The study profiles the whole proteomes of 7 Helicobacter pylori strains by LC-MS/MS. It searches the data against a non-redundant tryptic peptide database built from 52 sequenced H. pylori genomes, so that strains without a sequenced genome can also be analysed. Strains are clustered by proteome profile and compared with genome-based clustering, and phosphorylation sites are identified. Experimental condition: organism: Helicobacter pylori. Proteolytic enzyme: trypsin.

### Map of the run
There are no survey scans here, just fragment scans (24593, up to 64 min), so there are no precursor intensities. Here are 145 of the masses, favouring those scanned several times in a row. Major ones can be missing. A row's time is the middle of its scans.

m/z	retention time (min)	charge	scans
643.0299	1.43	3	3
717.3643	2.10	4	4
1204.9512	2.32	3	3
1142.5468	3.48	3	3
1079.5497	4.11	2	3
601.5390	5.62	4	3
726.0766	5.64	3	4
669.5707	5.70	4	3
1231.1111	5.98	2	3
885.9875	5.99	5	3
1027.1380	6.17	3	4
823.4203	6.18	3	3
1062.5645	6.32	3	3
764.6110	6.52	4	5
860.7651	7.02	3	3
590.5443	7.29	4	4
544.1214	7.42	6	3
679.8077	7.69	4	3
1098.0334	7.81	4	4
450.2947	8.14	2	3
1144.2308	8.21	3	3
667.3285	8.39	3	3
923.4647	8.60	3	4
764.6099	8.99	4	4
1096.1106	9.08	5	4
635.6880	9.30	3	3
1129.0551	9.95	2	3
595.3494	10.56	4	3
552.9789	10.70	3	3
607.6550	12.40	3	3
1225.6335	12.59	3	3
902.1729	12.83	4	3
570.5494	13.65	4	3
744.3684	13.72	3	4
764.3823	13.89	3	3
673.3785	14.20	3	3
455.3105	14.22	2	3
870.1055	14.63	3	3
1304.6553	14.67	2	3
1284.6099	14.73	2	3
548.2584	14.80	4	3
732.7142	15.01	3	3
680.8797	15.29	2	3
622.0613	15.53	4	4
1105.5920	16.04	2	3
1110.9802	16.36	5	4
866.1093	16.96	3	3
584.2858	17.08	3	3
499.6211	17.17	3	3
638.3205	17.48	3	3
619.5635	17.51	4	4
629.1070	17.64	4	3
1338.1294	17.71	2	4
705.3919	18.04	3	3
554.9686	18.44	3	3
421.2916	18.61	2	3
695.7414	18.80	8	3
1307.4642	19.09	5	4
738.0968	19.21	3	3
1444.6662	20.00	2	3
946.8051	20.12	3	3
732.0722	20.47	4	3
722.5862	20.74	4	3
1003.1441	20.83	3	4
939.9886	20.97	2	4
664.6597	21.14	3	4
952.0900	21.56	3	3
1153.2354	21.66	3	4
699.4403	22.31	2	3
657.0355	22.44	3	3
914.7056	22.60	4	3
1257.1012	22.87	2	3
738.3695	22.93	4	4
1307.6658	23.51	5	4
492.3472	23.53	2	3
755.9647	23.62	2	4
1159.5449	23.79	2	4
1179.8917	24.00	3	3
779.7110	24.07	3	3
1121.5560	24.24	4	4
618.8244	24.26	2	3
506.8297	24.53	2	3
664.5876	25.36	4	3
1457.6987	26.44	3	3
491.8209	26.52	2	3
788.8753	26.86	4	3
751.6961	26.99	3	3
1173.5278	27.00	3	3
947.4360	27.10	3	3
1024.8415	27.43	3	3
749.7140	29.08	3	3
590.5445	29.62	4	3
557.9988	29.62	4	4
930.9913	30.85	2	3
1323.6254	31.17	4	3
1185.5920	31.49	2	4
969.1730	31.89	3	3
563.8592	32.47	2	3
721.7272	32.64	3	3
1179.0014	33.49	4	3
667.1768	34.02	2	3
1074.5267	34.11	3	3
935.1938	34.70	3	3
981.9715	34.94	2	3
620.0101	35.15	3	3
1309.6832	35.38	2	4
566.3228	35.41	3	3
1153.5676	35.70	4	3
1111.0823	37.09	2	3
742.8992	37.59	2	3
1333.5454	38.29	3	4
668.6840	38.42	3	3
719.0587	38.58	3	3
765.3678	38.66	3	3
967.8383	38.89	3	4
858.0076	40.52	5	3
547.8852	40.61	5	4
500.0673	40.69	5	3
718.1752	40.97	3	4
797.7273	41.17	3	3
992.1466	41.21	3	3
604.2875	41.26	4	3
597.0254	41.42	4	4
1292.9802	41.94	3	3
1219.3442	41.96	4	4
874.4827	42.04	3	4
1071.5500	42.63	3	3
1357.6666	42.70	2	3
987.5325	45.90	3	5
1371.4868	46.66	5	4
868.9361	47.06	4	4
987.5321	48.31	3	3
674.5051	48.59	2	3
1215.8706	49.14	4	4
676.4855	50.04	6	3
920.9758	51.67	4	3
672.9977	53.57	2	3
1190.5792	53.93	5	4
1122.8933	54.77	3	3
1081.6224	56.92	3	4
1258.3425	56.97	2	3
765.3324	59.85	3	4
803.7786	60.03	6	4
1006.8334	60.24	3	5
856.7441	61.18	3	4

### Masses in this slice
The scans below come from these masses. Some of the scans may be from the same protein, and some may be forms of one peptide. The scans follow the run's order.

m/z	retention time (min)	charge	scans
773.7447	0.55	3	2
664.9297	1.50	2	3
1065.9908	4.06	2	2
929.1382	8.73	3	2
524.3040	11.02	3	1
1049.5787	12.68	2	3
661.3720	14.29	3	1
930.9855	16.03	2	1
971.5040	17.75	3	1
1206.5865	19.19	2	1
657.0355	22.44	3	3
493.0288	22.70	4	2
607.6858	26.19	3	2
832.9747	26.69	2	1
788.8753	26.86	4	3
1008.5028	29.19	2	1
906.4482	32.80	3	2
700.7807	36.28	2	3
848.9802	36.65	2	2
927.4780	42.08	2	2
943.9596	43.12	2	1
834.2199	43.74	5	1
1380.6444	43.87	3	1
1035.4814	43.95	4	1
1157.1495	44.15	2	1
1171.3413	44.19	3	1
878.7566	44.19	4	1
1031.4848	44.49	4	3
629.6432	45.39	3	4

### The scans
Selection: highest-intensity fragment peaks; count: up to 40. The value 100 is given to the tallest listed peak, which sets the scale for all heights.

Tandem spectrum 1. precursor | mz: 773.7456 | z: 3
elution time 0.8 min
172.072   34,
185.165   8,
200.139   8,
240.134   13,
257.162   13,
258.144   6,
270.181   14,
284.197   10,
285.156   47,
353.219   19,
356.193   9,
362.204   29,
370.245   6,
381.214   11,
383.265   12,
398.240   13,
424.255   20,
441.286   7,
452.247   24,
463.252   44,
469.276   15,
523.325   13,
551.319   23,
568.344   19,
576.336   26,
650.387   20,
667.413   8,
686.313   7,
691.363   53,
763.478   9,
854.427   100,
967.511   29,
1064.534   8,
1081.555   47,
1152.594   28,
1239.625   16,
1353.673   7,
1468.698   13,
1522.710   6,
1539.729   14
Fragment ions:
362.20 y3 +SQK
463.25 y4 +T
576.34 y5 +I
691.36 y6 +D
854.43 y7 +Y
967.51 y8 +L
1081.56 y9 +N
1152.59 y10 +A
1239.63 y11 +S
1353.67 y12 +N
1468.70 y13 +D
1539.73 y14 +A
172.07 b2 +GN
285.16 b3 +L
398.24 b4 +L
469.28 b5 +A
568.34 b6 +V
667.41 b7 +V
258.14 y2-NH3
1064.53 y9-NH3
1522.71 y14-NH3
381.21 b4-NH3
452.25 b5-NH3
551.32 b6-NH3
650.39 b7-NH3
763.48 b8-NH3
257.16 a3
370.25 a4
441.29 a5
270.18 internal AVV
284.20 internal LAV
383.27 internal LAVV
What it could be:
1. GNLLAVVLADNSANLYDITSQK, 0.99

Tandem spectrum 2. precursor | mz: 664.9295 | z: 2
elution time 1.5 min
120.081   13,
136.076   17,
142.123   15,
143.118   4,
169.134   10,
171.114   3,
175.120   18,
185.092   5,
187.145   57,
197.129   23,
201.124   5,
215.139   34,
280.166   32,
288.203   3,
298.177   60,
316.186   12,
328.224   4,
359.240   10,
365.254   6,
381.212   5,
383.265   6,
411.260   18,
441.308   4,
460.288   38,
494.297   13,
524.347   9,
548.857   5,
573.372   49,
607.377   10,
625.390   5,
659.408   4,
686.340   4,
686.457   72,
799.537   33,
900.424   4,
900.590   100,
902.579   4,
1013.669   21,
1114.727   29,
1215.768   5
Fragment ions:
175.12 y1 +R
288.20 y2 +L
359.24 y3 +A
460.29 y4 +T
573.37 y5 +L
686.46 y6 +L
799.54 y7 +L
900.59 y8 +T
1013.67 y9 +I
1114.73 y10 +T
1215.77 y11 +T
215.14 b2 +LT
316.19 b3 +T
548.86 y10-H2O++
197.13 b2-H2O
298.18 b3-H2O
411.26 b4-H2O
625.39 b6-H2O
187.15 a2
328.22 internal ITL
441.31 internal ITLL
What it could be:
1. LTTITLLLTALR, 0.99

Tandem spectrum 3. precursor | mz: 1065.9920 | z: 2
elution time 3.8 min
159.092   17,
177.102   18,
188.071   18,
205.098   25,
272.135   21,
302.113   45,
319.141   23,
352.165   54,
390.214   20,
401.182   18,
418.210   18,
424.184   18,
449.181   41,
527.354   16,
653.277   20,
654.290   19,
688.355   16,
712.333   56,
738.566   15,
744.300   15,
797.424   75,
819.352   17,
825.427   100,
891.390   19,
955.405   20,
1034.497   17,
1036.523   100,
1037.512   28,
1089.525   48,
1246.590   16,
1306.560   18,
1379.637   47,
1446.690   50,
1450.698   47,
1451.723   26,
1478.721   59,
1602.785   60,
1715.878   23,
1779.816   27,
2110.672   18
Fragment ions:
205.10 y1 +W
352.17 y2 +F
653.28 y4 +WD
1306.56 y10
272.14 b2 +RD
712.33 b6
825.43 b7 +L
1036.52 b9 +PN
1379.64 b12 +PDM
1478.72 b13 +V
1779.82 b15 +WD
449.18 y3-H2O
797.42 a7
302.11 internal WD
401.18 internal VWD
424.18 internal PNPD
654.29 internal PNPDMV
744.30 internal PDMVWD
159.09 W immonium
What it could be:
1. RDPQTNLPNPDMVWDFW, 0.99

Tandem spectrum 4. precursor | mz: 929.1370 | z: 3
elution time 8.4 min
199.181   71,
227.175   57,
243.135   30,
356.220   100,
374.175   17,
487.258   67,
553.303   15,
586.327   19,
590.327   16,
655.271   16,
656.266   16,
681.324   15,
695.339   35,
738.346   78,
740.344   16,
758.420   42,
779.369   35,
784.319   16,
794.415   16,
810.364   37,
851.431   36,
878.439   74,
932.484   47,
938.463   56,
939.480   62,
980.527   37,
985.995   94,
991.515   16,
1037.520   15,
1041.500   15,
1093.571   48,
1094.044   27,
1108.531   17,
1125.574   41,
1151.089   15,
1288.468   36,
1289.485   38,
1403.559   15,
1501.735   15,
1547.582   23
Fragment ions:
586.33 y4
794.42 y6 +AH
980.53 y8 +SV
1501.74 y12
986.00 y17++
227.18 b2 +LL
356.22 b3 +E
487.26 b4 +M
1041.50 y18-NH3++
199.18 a2
374.18 internal LEM
What it could be:
1. LLEMISQPESGVM[+15.9949]NFLSVAHYLYK, 0.90

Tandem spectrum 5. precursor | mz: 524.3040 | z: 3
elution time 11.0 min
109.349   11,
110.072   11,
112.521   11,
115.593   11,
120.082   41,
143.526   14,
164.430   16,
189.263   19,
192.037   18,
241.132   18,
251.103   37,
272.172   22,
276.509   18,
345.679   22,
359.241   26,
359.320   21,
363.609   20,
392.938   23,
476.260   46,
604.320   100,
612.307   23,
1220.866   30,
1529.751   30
Fragment ions:
272.17 y2 +PR
476.26 y4 +GF
604.32 y5 +Q
120.08 F immonium
What it could be:
1. LNAIESLLLQGFPR, 0.60

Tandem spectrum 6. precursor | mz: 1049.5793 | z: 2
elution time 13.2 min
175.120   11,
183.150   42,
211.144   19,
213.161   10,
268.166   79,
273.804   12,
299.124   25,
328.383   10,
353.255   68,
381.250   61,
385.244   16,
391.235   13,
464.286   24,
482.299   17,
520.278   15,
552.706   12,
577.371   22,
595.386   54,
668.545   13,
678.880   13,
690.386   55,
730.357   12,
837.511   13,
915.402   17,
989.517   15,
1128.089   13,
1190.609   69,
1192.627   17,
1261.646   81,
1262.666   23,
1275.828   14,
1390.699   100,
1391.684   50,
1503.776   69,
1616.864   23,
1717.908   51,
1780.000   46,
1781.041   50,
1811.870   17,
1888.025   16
Fragment ions:
391.24 y3 +MLK
520.28 y4 +E
690.39 y6 +GL
1190.61 y11
1261.65 y12 +A
1390.70 y13 +E
1503.78 y14 +L
1616.86 y15 +L
1717.91 y16 +T
1888.03 y18 +GI
211.14 b2 +PL
268.17 b3 +G
381.25 b4 +I
482.30 b5 +T
595.39 b6 +L
837.51 b8 +LE
464.29 b5-H2O
577.37 b6-H2O
183.15 a2
353.26 a4
385.24 internal LGIT
What it could be:
1. PLGITLLEASNGLEGLEMLK, 0.99

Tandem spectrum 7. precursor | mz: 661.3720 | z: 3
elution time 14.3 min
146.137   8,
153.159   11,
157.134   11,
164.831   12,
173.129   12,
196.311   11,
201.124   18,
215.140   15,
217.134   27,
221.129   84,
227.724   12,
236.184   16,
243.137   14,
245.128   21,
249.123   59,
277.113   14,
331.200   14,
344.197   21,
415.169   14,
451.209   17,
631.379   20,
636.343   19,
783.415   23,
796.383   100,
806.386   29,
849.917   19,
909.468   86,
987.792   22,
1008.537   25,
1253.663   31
Fragment ions:
796.38 y7
909.47 y8 +I
1008.54 y9 +V
249.12 b2 +TF
631.38 b6
344.20 b3-H2O
221.13 a2
217.13 internal PF-CO
245.13 internal PF
What it could be:
1. TFIVGLVPFVIGNETTFK, 0.90

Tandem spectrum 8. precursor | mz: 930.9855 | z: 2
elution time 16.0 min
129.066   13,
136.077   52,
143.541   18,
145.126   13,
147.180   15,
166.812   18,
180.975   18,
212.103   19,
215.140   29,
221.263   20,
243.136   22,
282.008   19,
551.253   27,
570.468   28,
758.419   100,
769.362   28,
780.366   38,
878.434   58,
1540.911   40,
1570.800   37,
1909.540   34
Fragment ions: -
What it could be: no peptide assigned

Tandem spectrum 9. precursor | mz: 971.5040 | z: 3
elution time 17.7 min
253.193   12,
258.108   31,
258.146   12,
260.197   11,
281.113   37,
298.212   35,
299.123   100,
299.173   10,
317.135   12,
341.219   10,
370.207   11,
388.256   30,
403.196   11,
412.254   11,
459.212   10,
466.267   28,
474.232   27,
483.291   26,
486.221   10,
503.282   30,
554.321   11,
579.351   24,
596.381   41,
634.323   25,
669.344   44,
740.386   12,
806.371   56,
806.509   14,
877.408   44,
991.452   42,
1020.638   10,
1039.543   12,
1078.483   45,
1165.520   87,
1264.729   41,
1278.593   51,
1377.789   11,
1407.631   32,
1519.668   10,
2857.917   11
Fragment ions:
388.26 y3 +LQK
503.28 y4 +D
634.32 y5 +M
806.37 y7 +GD
877.41 y8 +A
991.45 y9 +N
1078.48 y10 +S
1165.52 y11 +S
1278.59 y12 +L
1407.63 y13 +E
298.21 b3 +LAI
596.38 b6 +LNA
806.51 b8 +PI
1020.64 b10 +TL
1264.73 b12 +ED
1377.79 b13 +I
258.15 y2-NH3
579.35 b6-NH3
258.11 internal QE
299.17 internal LNA
341.22 internal ILN
412.25 internal AILN
459.21 internal TLED
486.22 internal EDIQ
554.32 internal PITLE
669.34 internal PITLED
What it could be:
1. LAILNAPITLEDIQELSSNAGDMDLQK, 0.99

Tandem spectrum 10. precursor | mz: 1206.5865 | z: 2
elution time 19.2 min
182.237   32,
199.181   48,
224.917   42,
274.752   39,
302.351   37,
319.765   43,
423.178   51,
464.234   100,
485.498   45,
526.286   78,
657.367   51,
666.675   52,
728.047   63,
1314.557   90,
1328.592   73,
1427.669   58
Fragment ions:
464.23 y4
1314.56 y11
1427.67 y12 +I
526.29 b5-H2O
What it could be:
1. DTITLLEQAINYC[+57.0215]DNAITESK, 0.30
2. DTLTLLEQAINYC[+57.0215]DNAITESK, 0.30

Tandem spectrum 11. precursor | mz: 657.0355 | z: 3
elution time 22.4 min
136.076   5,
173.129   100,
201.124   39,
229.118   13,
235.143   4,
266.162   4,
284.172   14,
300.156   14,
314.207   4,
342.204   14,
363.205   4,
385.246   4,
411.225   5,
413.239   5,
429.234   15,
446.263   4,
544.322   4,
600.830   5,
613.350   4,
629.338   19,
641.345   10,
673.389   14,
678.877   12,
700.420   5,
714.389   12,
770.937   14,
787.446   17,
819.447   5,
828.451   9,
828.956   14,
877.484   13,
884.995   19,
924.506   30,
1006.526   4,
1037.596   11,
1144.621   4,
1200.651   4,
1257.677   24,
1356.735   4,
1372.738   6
Fragment ions:
284.17 y2 +HK
544.32 y4 +FL
700.42 y6 +GV
787.45 y7 +S
924.51 y8 +H
1037.60 y9 +I
1200.65 y10 +Y
600.83 y10++
1257.68 y11 +G
629.34 y11++
1356.74 y12 +V
678.88 y12++
714.39 y13++ +A
770.94 y14++ +L
828.45 y15++ +D
885.00 y16++ +L
201.12 b2 +SL
314.21 b3 +L
429.23 b4 +D
613.35 b6 +LA
266.16 y2-H2O
342.20 y6-NH3++
819.45 y15-H2O++
411.23 b4-H2O
173.13 a2
229.12 internal LD
300.16 internal DLA
413.24 internal LDLA
136.08 Y immonium
828.96 y15++ isotope
What it could be:
1. SLLDLAVGYIHSGVFLHK, 0.99

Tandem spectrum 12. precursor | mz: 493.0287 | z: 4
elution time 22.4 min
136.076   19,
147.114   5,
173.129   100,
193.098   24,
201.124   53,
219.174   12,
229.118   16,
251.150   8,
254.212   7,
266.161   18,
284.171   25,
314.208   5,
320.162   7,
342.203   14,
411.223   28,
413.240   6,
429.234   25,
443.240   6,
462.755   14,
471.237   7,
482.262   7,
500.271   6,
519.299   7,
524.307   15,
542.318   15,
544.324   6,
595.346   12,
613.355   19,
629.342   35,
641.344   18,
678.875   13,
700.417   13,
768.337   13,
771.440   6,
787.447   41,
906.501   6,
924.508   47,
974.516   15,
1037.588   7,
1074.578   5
The same neutral mass as scan 11, at another charge and at about the same time. Shared peaks include scan 11's y2, y4, y6, y7, y8, y9, y11++ and y12++.
Fragment ions:
147.11 y1 +K
284.17 y2 +H
544.32 y4 +FL
700.42 y6 +GV
787.45 y7 +S
924.51 y8 +H
462.76 y8++
1037.59 y9 +I
519.30 y9++
629.34 y11++ +GY
678.88 y12++ +V
201.12 b2 +SL
314.21 b3 +L
429.23 b4 +D
542.32 b5 +L
613.36 b6 +A
266.16 y2-H2O
906.50 y8-H2O
411.22 b4-H2O
524.31 b5-H2O
595.35 b6-H2O
173.13 a2
229.12 internal LD
251.15 internal IH
320.16 internal VGY
342.20 internal LLD
413.24 internal LDLA
471.24 internal GYIH
136.08 Y immonium
What it could be:
1. SLLDLAVGYIHSGVFLHK, 0.99

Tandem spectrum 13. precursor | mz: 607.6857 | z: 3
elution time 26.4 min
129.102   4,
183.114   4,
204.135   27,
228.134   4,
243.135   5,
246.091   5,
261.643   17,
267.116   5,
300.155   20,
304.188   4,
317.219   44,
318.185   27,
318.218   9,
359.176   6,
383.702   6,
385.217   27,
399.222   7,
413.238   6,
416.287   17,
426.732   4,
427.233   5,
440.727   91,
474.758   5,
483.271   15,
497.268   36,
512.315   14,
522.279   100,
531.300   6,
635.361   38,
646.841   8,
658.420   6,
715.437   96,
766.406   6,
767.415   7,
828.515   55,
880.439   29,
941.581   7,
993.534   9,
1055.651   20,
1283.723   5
Fragment ions:
204.14 y2 +GK
317.22 y3 +L
416.29 y4 +V
658.42 y6 +EL
715.44 y7 +G
828.52 y8 +I
1055.65 y10 +NL
385.22 b3 +RLD
522.28 b4 +H
261.64 b4++
635.36 b5 +L
318.19 b5++
766.41 b6 +M
383.70 b6++
880.44 b7 +N
440.73 b7++
993.53 b8 +L
497.27 b8++
646.84 b11++ +IGE
129.10 y1-H2O
767.42 y14-H2O++
228.13 internal NL
243.14 internal EL
246.09 internal MN
300.16 internal IGE
359.18 internal LMN
399.22 internal GELV
413.24 internal LIGE
What it could be:
1. RLDHLMNLIGELVLGK, 0.99

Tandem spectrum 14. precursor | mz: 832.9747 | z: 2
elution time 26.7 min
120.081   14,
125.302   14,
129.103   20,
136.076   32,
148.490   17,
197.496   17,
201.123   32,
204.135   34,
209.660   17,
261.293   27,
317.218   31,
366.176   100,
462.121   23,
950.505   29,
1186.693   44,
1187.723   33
Relative to scan 13, the neutral mass is about 156.10 Da lighter. The peaks in common include that scan's y2 and y3. Moved by the same mass: scan 13's b4 to 366.18 (b3 here).
Fragment ions:
204.14 y2 +GK
317.22 y3 +L
1186.69 y11
366.18 b3 +LDH
950.51 b8
129.10 y1-H2O
201.12 a2
What it could be:
1. LDHLMNLIGELVLGK, 0.90

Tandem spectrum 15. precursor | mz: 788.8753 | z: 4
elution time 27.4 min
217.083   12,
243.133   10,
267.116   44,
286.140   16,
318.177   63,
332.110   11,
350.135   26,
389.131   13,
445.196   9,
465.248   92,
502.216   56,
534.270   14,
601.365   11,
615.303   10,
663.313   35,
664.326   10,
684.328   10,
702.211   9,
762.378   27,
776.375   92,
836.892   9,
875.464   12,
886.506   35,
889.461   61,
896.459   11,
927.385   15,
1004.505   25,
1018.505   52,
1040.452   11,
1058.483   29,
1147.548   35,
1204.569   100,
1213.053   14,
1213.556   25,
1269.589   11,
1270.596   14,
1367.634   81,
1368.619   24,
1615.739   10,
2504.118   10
Fragment ions: -
What it could be: unknown

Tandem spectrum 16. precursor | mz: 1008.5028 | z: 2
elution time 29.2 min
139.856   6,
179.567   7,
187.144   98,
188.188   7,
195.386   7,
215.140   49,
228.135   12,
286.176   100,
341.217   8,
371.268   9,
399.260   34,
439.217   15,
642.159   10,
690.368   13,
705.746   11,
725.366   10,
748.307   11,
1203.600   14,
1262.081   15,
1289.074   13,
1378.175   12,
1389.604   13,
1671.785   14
Fragment ions: -
What it could be: unknown

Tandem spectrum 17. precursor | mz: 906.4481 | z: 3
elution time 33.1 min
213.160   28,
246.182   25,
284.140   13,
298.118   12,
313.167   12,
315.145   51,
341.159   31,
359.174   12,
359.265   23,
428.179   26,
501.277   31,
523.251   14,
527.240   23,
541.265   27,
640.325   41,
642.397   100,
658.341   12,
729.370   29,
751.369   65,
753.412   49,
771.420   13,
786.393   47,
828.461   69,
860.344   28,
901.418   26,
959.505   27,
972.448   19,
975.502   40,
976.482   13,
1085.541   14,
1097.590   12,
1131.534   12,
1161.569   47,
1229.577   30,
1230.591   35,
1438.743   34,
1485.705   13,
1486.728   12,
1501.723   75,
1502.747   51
Fragment ions:
246.18 y2 +VK
359.27 y3 +I
642.40 y5 +PW
828.46 y7 +GE
975.50 y8 +M[+15.9949]
1161.57 y9 +W
1501.72 y12 +PGW
751.37 y12++
213.16 b2 +IV
658.34 b7
771.42 b8 +I
640.33 b7-H2O
753.41 b8-H2O
284.14 internal PW
315.15 internal WQ
341.16 internal PGW
527.24 internal PGWW
What it could be:
1. IVSADATIWQMPGWWM[+15.9949]GEPWIVK, 0.99

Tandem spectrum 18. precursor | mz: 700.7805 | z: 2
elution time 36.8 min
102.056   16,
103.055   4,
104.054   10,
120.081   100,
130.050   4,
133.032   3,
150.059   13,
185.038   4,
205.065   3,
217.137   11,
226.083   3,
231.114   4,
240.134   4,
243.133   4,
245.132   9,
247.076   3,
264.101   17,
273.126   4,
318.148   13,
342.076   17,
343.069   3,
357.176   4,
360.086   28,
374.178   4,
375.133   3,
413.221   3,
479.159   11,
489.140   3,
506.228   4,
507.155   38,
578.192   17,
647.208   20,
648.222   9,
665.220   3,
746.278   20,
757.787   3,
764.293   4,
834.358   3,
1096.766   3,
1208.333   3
Fragment ions:
150.06 y1 +M
264.10 y2 +N
506.23 y4 +IE
360.09 b3 +C[+39.9949]SE
507.16 b4 +F
578.19 b5 +A
665.22 b6 +S
764.29 b7 +V
247.08 y2-NH3
375.13 y3-H2O
342.08 b3-H2O
489.14 b4-H2O
647.21 b6-H2O
746.28 b7-H2O
479.16 a4
217.14 internal MI-CO
231.11 internal VM
243.13 internal IE
245.13 internal MI
318.15 internal SVM
357.18 internal IEN
102.06 E immonium
104.05 M immonium
120.08 F immonium
What it could be:
1. C[+39.9949]SEFASVMIENM, 0.70

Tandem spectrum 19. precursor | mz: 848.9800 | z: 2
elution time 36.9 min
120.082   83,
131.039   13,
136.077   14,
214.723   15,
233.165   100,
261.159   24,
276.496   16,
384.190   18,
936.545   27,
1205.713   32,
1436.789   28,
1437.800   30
Fragment ions:
936.55 y8
1205.71 y11 +GLV
1436.79 y14 +SGS
261.16 b2 +FL
233.17 a2
120.08 F immonium
136.08 Y immonium
1437.80 y14 isotope
What it could be:
1. FLSGSGLVLIYEALSK, 0.60

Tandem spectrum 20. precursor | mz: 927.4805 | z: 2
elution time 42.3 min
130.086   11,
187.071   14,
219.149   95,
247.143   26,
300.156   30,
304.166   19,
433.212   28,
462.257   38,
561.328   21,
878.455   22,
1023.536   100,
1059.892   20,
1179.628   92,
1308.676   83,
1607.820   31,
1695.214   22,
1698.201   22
Fragment ions:
462.26 y4
561.33 y5 +V
1023.54 y9
1179.63 y11 +GV
1308.68 y12 +E
1607.82 y15 +GEI
247.14 b2 +FV
304.17 b3 +G
433.21 b4 +E
130.09 y1-NH3
219.15 a2
187.07 internal GE
300.16 internal GEI
What it could be:
1. FVGEIEGVSFIDVSVEK, 0.99

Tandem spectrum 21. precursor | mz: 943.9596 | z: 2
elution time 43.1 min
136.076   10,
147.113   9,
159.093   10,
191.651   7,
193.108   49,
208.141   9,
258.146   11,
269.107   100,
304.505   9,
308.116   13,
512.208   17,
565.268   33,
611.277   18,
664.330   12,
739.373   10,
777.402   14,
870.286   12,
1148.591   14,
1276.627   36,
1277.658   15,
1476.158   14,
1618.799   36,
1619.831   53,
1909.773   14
Fragment ions:
147.11 y1 +K
565.27 y5
664.33 y6 +V
777.40 y7 +I
1276.63 y12
1618.80 y15 +GWV
269.11 b2 +HM
512.21 b4 +GW
611.28 b5 +V
258.15 y2-H2O
308.12 b3-H2O
159.09 W immonium
What it could be:
1. HMGWVEAADLIVSAMEK, 0.90

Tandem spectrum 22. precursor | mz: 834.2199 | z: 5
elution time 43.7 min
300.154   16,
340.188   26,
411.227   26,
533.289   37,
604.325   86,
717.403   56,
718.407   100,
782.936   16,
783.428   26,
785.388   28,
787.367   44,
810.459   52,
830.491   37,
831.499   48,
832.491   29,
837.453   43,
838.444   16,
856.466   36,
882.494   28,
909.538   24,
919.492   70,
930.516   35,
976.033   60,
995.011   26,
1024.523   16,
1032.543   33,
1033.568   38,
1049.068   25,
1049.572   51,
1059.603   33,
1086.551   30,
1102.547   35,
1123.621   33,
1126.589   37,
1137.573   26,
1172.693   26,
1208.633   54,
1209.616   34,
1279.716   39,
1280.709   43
Fragment ions:
810.46 y6
909.54 y7 +V
1123.62 y9 +DV
1279.72 y11 +GV
718.41 y13++ +GV
782.94 y14++ +E
856.47 y15++ +F
1086.55 y19++
837.45 b7
1137.57 b9 +WN
1208.63 b10 +A
340.19 internal PIE
411.23 internal APIE
1280.71 y11 isotope
What it could be:
1. KYMLSLTWNAPIEAFDDPSEFFEGVGVDVVYLHLHK, 0.85

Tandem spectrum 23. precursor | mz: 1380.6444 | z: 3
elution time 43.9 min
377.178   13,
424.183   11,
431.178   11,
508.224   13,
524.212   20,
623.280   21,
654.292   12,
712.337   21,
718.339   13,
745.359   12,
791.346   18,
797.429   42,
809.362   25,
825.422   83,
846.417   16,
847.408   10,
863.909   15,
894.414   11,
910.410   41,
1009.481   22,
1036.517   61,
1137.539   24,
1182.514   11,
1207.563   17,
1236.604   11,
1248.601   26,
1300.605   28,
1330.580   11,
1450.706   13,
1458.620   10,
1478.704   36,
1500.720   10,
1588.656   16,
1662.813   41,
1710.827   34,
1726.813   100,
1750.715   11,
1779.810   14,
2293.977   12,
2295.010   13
Fragment ions:
377.18 y3 +SDR
524.21 y4 +M[+15.9949]
623.28 y5 +V
809.36 y6 +W
910.41 y7 +T
1009.48 y8 +V
1137.54 y9 +Q
1300.61 y10 +Y
1500.72 y12 +SL
1726.81 y14 +PE
863.91 y14++
712.34 b6
825.42 b7 +L
1036.52 b9 +PN
1248.60 b11 +PD
1478.70 b13 +MV
1779.81 b15 +WD
745.36 y6-CH4SO
791.35 y6-H2O
846.42 y7-CH4SO
1236.60 y10-CH4SO
1662.81 y14-CH4SO
797.43 a7
1450.71 a13
424.18 internal PNPD
654.29 internal PNPDMV
718.34 internal PESLYQ
What it could be:
1. RDPQTNLPNPDMVWDFWSNVPESLYQVTWVM[+15.9949]SDR picked at isotope +1, 0.80
2. RDPQTNLPNPDMVWDFWSN[+0.9840]VPESLYQVTWVM[+15.9949]SDR, 0.05

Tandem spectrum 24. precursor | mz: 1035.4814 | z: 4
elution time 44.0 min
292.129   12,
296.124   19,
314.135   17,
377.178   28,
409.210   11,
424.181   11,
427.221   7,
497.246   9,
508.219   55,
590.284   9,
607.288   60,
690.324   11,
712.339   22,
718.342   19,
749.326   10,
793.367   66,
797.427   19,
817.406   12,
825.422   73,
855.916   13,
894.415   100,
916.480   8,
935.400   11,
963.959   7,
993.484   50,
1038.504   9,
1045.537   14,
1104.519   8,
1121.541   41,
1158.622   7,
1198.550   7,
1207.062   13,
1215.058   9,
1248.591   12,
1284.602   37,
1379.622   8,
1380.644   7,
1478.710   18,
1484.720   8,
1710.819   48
Fragment ions:
377.18 y3 +SDR
508.22 y4 +M
607.29 y5 +V
793.37 y6 +W
894.42 y7 +T
993.48 y8 +V
1121.54 y9 +Q
1284.60 y10 +Y
1484.72 y12 +SL
1710.82 y14 +PE
855.92 y14++
1380.64 y22++
497.25 b4
712.34 b6 +TN
825.42 b7 +L
1248.59 b11
690.32 b12++ +M
1478.71 b13 +V
1215.06 b20++
1104.52 y9-NH3
797.43 a7
292.13 internal YQ
296.12 internal PES-H2O
314.14 internal PES
424.18 internal PNPD
427.22 internal PESL
590.28 internal PESLY
718.34 internal PESLYQ
What it could be:
1. RDPQTNLPNPDMVWDFW[+15.9949]SNVPESLYQVTWVMSDR, 0.40
2. RDPQTNLPNPDMVW[+15.9949]DFWSNVPESLYQVTWVMSDR, 0.35
3. RDPQTNLPNPDM[+15.9949]VWDFWSNVPESLYQVTWVMSDR, 0.20

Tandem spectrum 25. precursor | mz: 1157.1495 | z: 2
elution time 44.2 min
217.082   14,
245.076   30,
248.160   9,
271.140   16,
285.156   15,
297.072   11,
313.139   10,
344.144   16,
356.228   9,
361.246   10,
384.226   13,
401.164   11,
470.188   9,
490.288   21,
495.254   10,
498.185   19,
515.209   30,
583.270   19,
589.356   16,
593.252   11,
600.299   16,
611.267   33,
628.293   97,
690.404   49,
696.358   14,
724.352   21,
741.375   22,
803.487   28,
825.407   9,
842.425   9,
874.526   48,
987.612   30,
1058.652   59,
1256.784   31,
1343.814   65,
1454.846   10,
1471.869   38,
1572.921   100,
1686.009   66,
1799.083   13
Fragment ions:
248.16 y2 +TK
361.25 y3 +L
490.29 y4 +E
589.36 y5 +V
690.40 y6 +T
803.49 y7 +I
874.53 y8 +A
987.61 y9 +L
1058.65 y10 +A
1256.78 y12 +VV
1343.81 y13 +S
1471.87 y14 +Q
1572.92 y15 +T
1686.01 y16 +I
1799.08 y17 +I
245.08 b2 +DE
344.14 b3 +V
401.16 b4 +G
515.21 b5 +N
628.29 b6 +I
741.38 b7 +I
842.43 b8 +T
1454.85 y14-NH3
498.19 b5-NH3
611.27 b6-NH3
724.35 b7-NH3
825.41 b8-NH3
217.08 a2
600.30 a6
271.14 internal VGN
285.16 internal GNI
384.23 internal VGNI
What it could be:
1. DEVGNIITQSVVALAITVELTK, 0.99

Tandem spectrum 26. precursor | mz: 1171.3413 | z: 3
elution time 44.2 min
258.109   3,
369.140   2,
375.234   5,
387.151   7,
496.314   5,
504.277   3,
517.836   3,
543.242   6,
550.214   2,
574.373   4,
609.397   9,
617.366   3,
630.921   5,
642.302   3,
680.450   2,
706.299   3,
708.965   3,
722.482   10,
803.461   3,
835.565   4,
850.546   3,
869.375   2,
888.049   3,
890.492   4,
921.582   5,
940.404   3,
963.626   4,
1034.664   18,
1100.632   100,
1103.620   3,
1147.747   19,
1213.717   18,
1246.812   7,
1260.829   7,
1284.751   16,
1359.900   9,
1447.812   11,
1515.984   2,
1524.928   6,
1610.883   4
Fragment ions:
375.23 y3 +TVR
504.28 y4 +E
617.37 y5 +L
803.46 y7 +SV
890.49 y8 +S
1100.63 y10 +PL
1213.72 y11 +I
1284.75 y12 +A
1447.81 y13 +Y
1610.88 y14 +Y
609.40 b6
722.48 b7 +I
835.57 b8 +I
963.63 b9 +Q
1034.66 b10 +A
1147.75 b11 +L
1260.83 b12 +L
1359.90 b13 +V
1515.98 b15 +GV
258.11 internal QE
369.14 internal QEE-H2O
387.15 internal QEE
496.31 internal PLTLA
550.21 internal QEEY
What it could be:
1. IPLTLAIIQALLVGVQEEYYAIPLSSVLETVR, 0.98

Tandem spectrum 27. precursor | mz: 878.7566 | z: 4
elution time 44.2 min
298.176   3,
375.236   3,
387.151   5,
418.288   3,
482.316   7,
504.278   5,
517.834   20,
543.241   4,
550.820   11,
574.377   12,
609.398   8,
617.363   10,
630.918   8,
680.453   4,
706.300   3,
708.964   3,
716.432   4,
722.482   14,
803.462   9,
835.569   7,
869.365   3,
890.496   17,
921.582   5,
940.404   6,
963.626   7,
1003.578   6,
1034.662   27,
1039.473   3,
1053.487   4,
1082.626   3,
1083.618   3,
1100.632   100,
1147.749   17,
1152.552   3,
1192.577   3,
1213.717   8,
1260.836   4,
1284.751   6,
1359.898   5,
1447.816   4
Same neutral mass as scan 26, at another charge and at about the same time. Recurring here: that scan's y4, y5, y7, y8, y10, y11, y12 and y13.
Fragment ions:
375.24 y3 +TVR
504.28 y4 +E
617.36 y5 +L
716.43 y6 +V
803.46 y7 +S
890.50 y8 +S
1003.58 y9 +L
1100.63 y10 +P
550.82 y10++
1213.72 y11 +I
1284.75 y12 +A
1447.82 y13 +Y
609.40 b6
722.48 b7 +I
835.57 b8 +I
963.63 b9 +Q
1034.66 b10 +A
1147.75 b11 +L
1260.84 b12 +L
1359.90 b13 +V
1082.63 y10-H2O
298.18 internal PLS
387.15 internal QEE
What it could be:
1. IPLTLAIIQALLVGVQEEYYAIPLSSVLETVR, 0.98

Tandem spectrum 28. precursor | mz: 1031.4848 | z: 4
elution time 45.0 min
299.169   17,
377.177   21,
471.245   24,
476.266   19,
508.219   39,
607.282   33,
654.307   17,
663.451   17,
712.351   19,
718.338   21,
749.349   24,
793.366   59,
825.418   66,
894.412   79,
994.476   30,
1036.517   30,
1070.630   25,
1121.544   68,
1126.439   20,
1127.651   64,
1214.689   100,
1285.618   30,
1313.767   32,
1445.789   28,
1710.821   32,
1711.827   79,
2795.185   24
Fragment ions:
377.18 y3 +SDR
508.22 y4 +M
607.28 y5 +V
793.37 y6 +W
894.41 y7 +T
1121.54 y9 +QV
1710.82 y14
825.42 b7
1036.52 b9 +PN
718.34 internal PESLYQ
What it could be:
1. RDPQTNLPNPDMVWDFWSNVPESLYQVTWVMSDR, 0.90

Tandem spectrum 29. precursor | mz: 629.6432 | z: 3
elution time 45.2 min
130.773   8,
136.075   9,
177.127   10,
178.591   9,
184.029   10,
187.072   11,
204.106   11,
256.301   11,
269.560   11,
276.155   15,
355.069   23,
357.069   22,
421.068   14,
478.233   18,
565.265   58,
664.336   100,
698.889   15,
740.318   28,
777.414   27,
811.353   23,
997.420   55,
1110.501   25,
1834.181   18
Same neutral mass as scan 21, in a different charge state, but 2 min later. Shared peaks include scan 21's y5, y6 and y7.
Fragment ions:
276.16 y2 +EK
478.23 y4 +AM
565.27 y5 +S
664.34 y6 +V
777.41 y7 +I
740.32 b6
811.35 b7 +A
997.42 b9 +AD
1110.50 b10 +L
187.07 internal AD
What it could be:
1. HMGWVEAADLIVSAMEK, 0.99

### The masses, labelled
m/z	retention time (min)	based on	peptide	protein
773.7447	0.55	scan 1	GNLLAVVLADNSANLYDITSQK	pgbB
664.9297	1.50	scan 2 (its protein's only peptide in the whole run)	LTTITLLLTALR	DUF262 domain-containing protein (A0A7Z6YBW8) (rests on one peptide)
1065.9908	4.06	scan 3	RDPQTNLPNPDMVWDFW	Catalase (A0A7K1P2A7)
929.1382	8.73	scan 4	LLEMISQPESGVM[+15.9949]NFLSVAHYLYK	Uncharacterized protein (A0A1Q9JBX2)
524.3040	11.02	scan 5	LNAIESLLLQGFPR (uncertain)	Cytosine-specific methyltransferase (A0AAW8XF48), if the peptide is right
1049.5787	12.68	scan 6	PLGITLLEASNGLEGLEMLK	a variant or close relative of cheAY
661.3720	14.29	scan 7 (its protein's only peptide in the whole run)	TFIVGLVPFVIGNETTFK	hybD (rests on one peptide)
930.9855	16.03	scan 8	not assigned	-
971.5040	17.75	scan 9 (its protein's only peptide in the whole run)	LAILNAPITLEDIQELSSNAGDMDLQK	DNA polymerase III subunit delta (A0AAE5U7C6) (rests on one peptide)
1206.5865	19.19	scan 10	DTITLLEQAINYC[+57.0215]DNAITESK (only a guess)	dnaX, if the peptide is right
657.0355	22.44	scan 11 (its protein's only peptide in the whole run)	SLLDLAVGYIHSGVFLHK	dnaG (rests on one peptide)
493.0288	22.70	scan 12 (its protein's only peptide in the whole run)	SLLDLAVGYIHSGVFLHK	dnaG (rests on one peptide)
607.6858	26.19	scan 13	RLDHLMNLIGELVLGK	cheAY
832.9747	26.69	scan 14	LDHLMNLIGELVLGK	cheAY
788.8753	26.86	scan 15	not assigned	-
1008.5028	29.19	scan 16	not assigned	-
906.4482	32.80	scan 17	IVSADATIWQMPGWWM[+15.9949]GEPWIVK	NAD(P)H-dependent oxidoreductase (A0A5M8VN75)
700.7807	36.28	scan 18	C[+39.9949]SEFASVMIENM (uncertain)	icd, if the peptide is right
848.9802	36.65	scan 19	FLSGSGLVLIYEALSK (uncertain)	glk, if the peptide is right
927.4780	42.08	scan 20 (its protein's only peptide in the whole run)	FVGEIEGVSFIDVSVEK	copP (rests on one peptide)
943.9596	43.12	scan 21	HMGWVEAADLIVSAMEK	icd
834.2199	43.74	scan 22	KYMLSLTWNAPIEAFDDPSEFFEGVGVDVVYLHLHK	a variant or close relative of NAD(P)H-dependent oxidoreductase (A0A5M8VN75)
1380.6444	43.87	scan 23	RDPQTNLPNPDMVWDFWSNVPESLYQVTWVM[+15.9949]SDR picked at isotope +1 (uncertain)	Catalase (A0A7K1P2A7)
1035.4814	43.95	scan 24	RDPQTNLPNPDMVWDFW[+15.9949]SNVPESLYQVTWVMSDR (site uncertain)	Catalase (A0A7K1P2A7)
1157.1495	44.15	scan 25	DEVGNIITQSVVALAITVELTK	2-oxoglutarate-acceptor oxidoreductase subunitOorC (A0AAD1DCR5)
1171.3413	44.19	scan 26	IPLTLAIIQALLVGVQEEYYAIPLSSVLETVR	cheAY
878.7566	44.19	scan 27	IPLTLAIIQALLVGVQEEYYAIPLSSVLETVR	cheAY
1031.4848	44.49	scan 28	RDPQTNLPNPDMVWDFWSNVPESLYQVTWVMSDR	Catalase (A0A7K1P2A7)
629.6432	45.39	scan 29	HMGWVEAADLIVSAMEK	icd

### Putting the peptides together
- Scans 3, 23, 24 and 28: 2 peptides of Catalase (F7218_07010, A0A7K1P2A7). These scans cover residues 151-184 of its 505 residues.
- Scans 6, 13, 14, 26 and 27: 4 peptides of Sensor histidine kinase CheAY (cheAY, O25153) or of its close relatives.
- Scans 17 and 22: 2 peptides of NAD(P)H-dependent oxidoreductase (F7218_07480, A0A5M8VN75) or of its close relatives.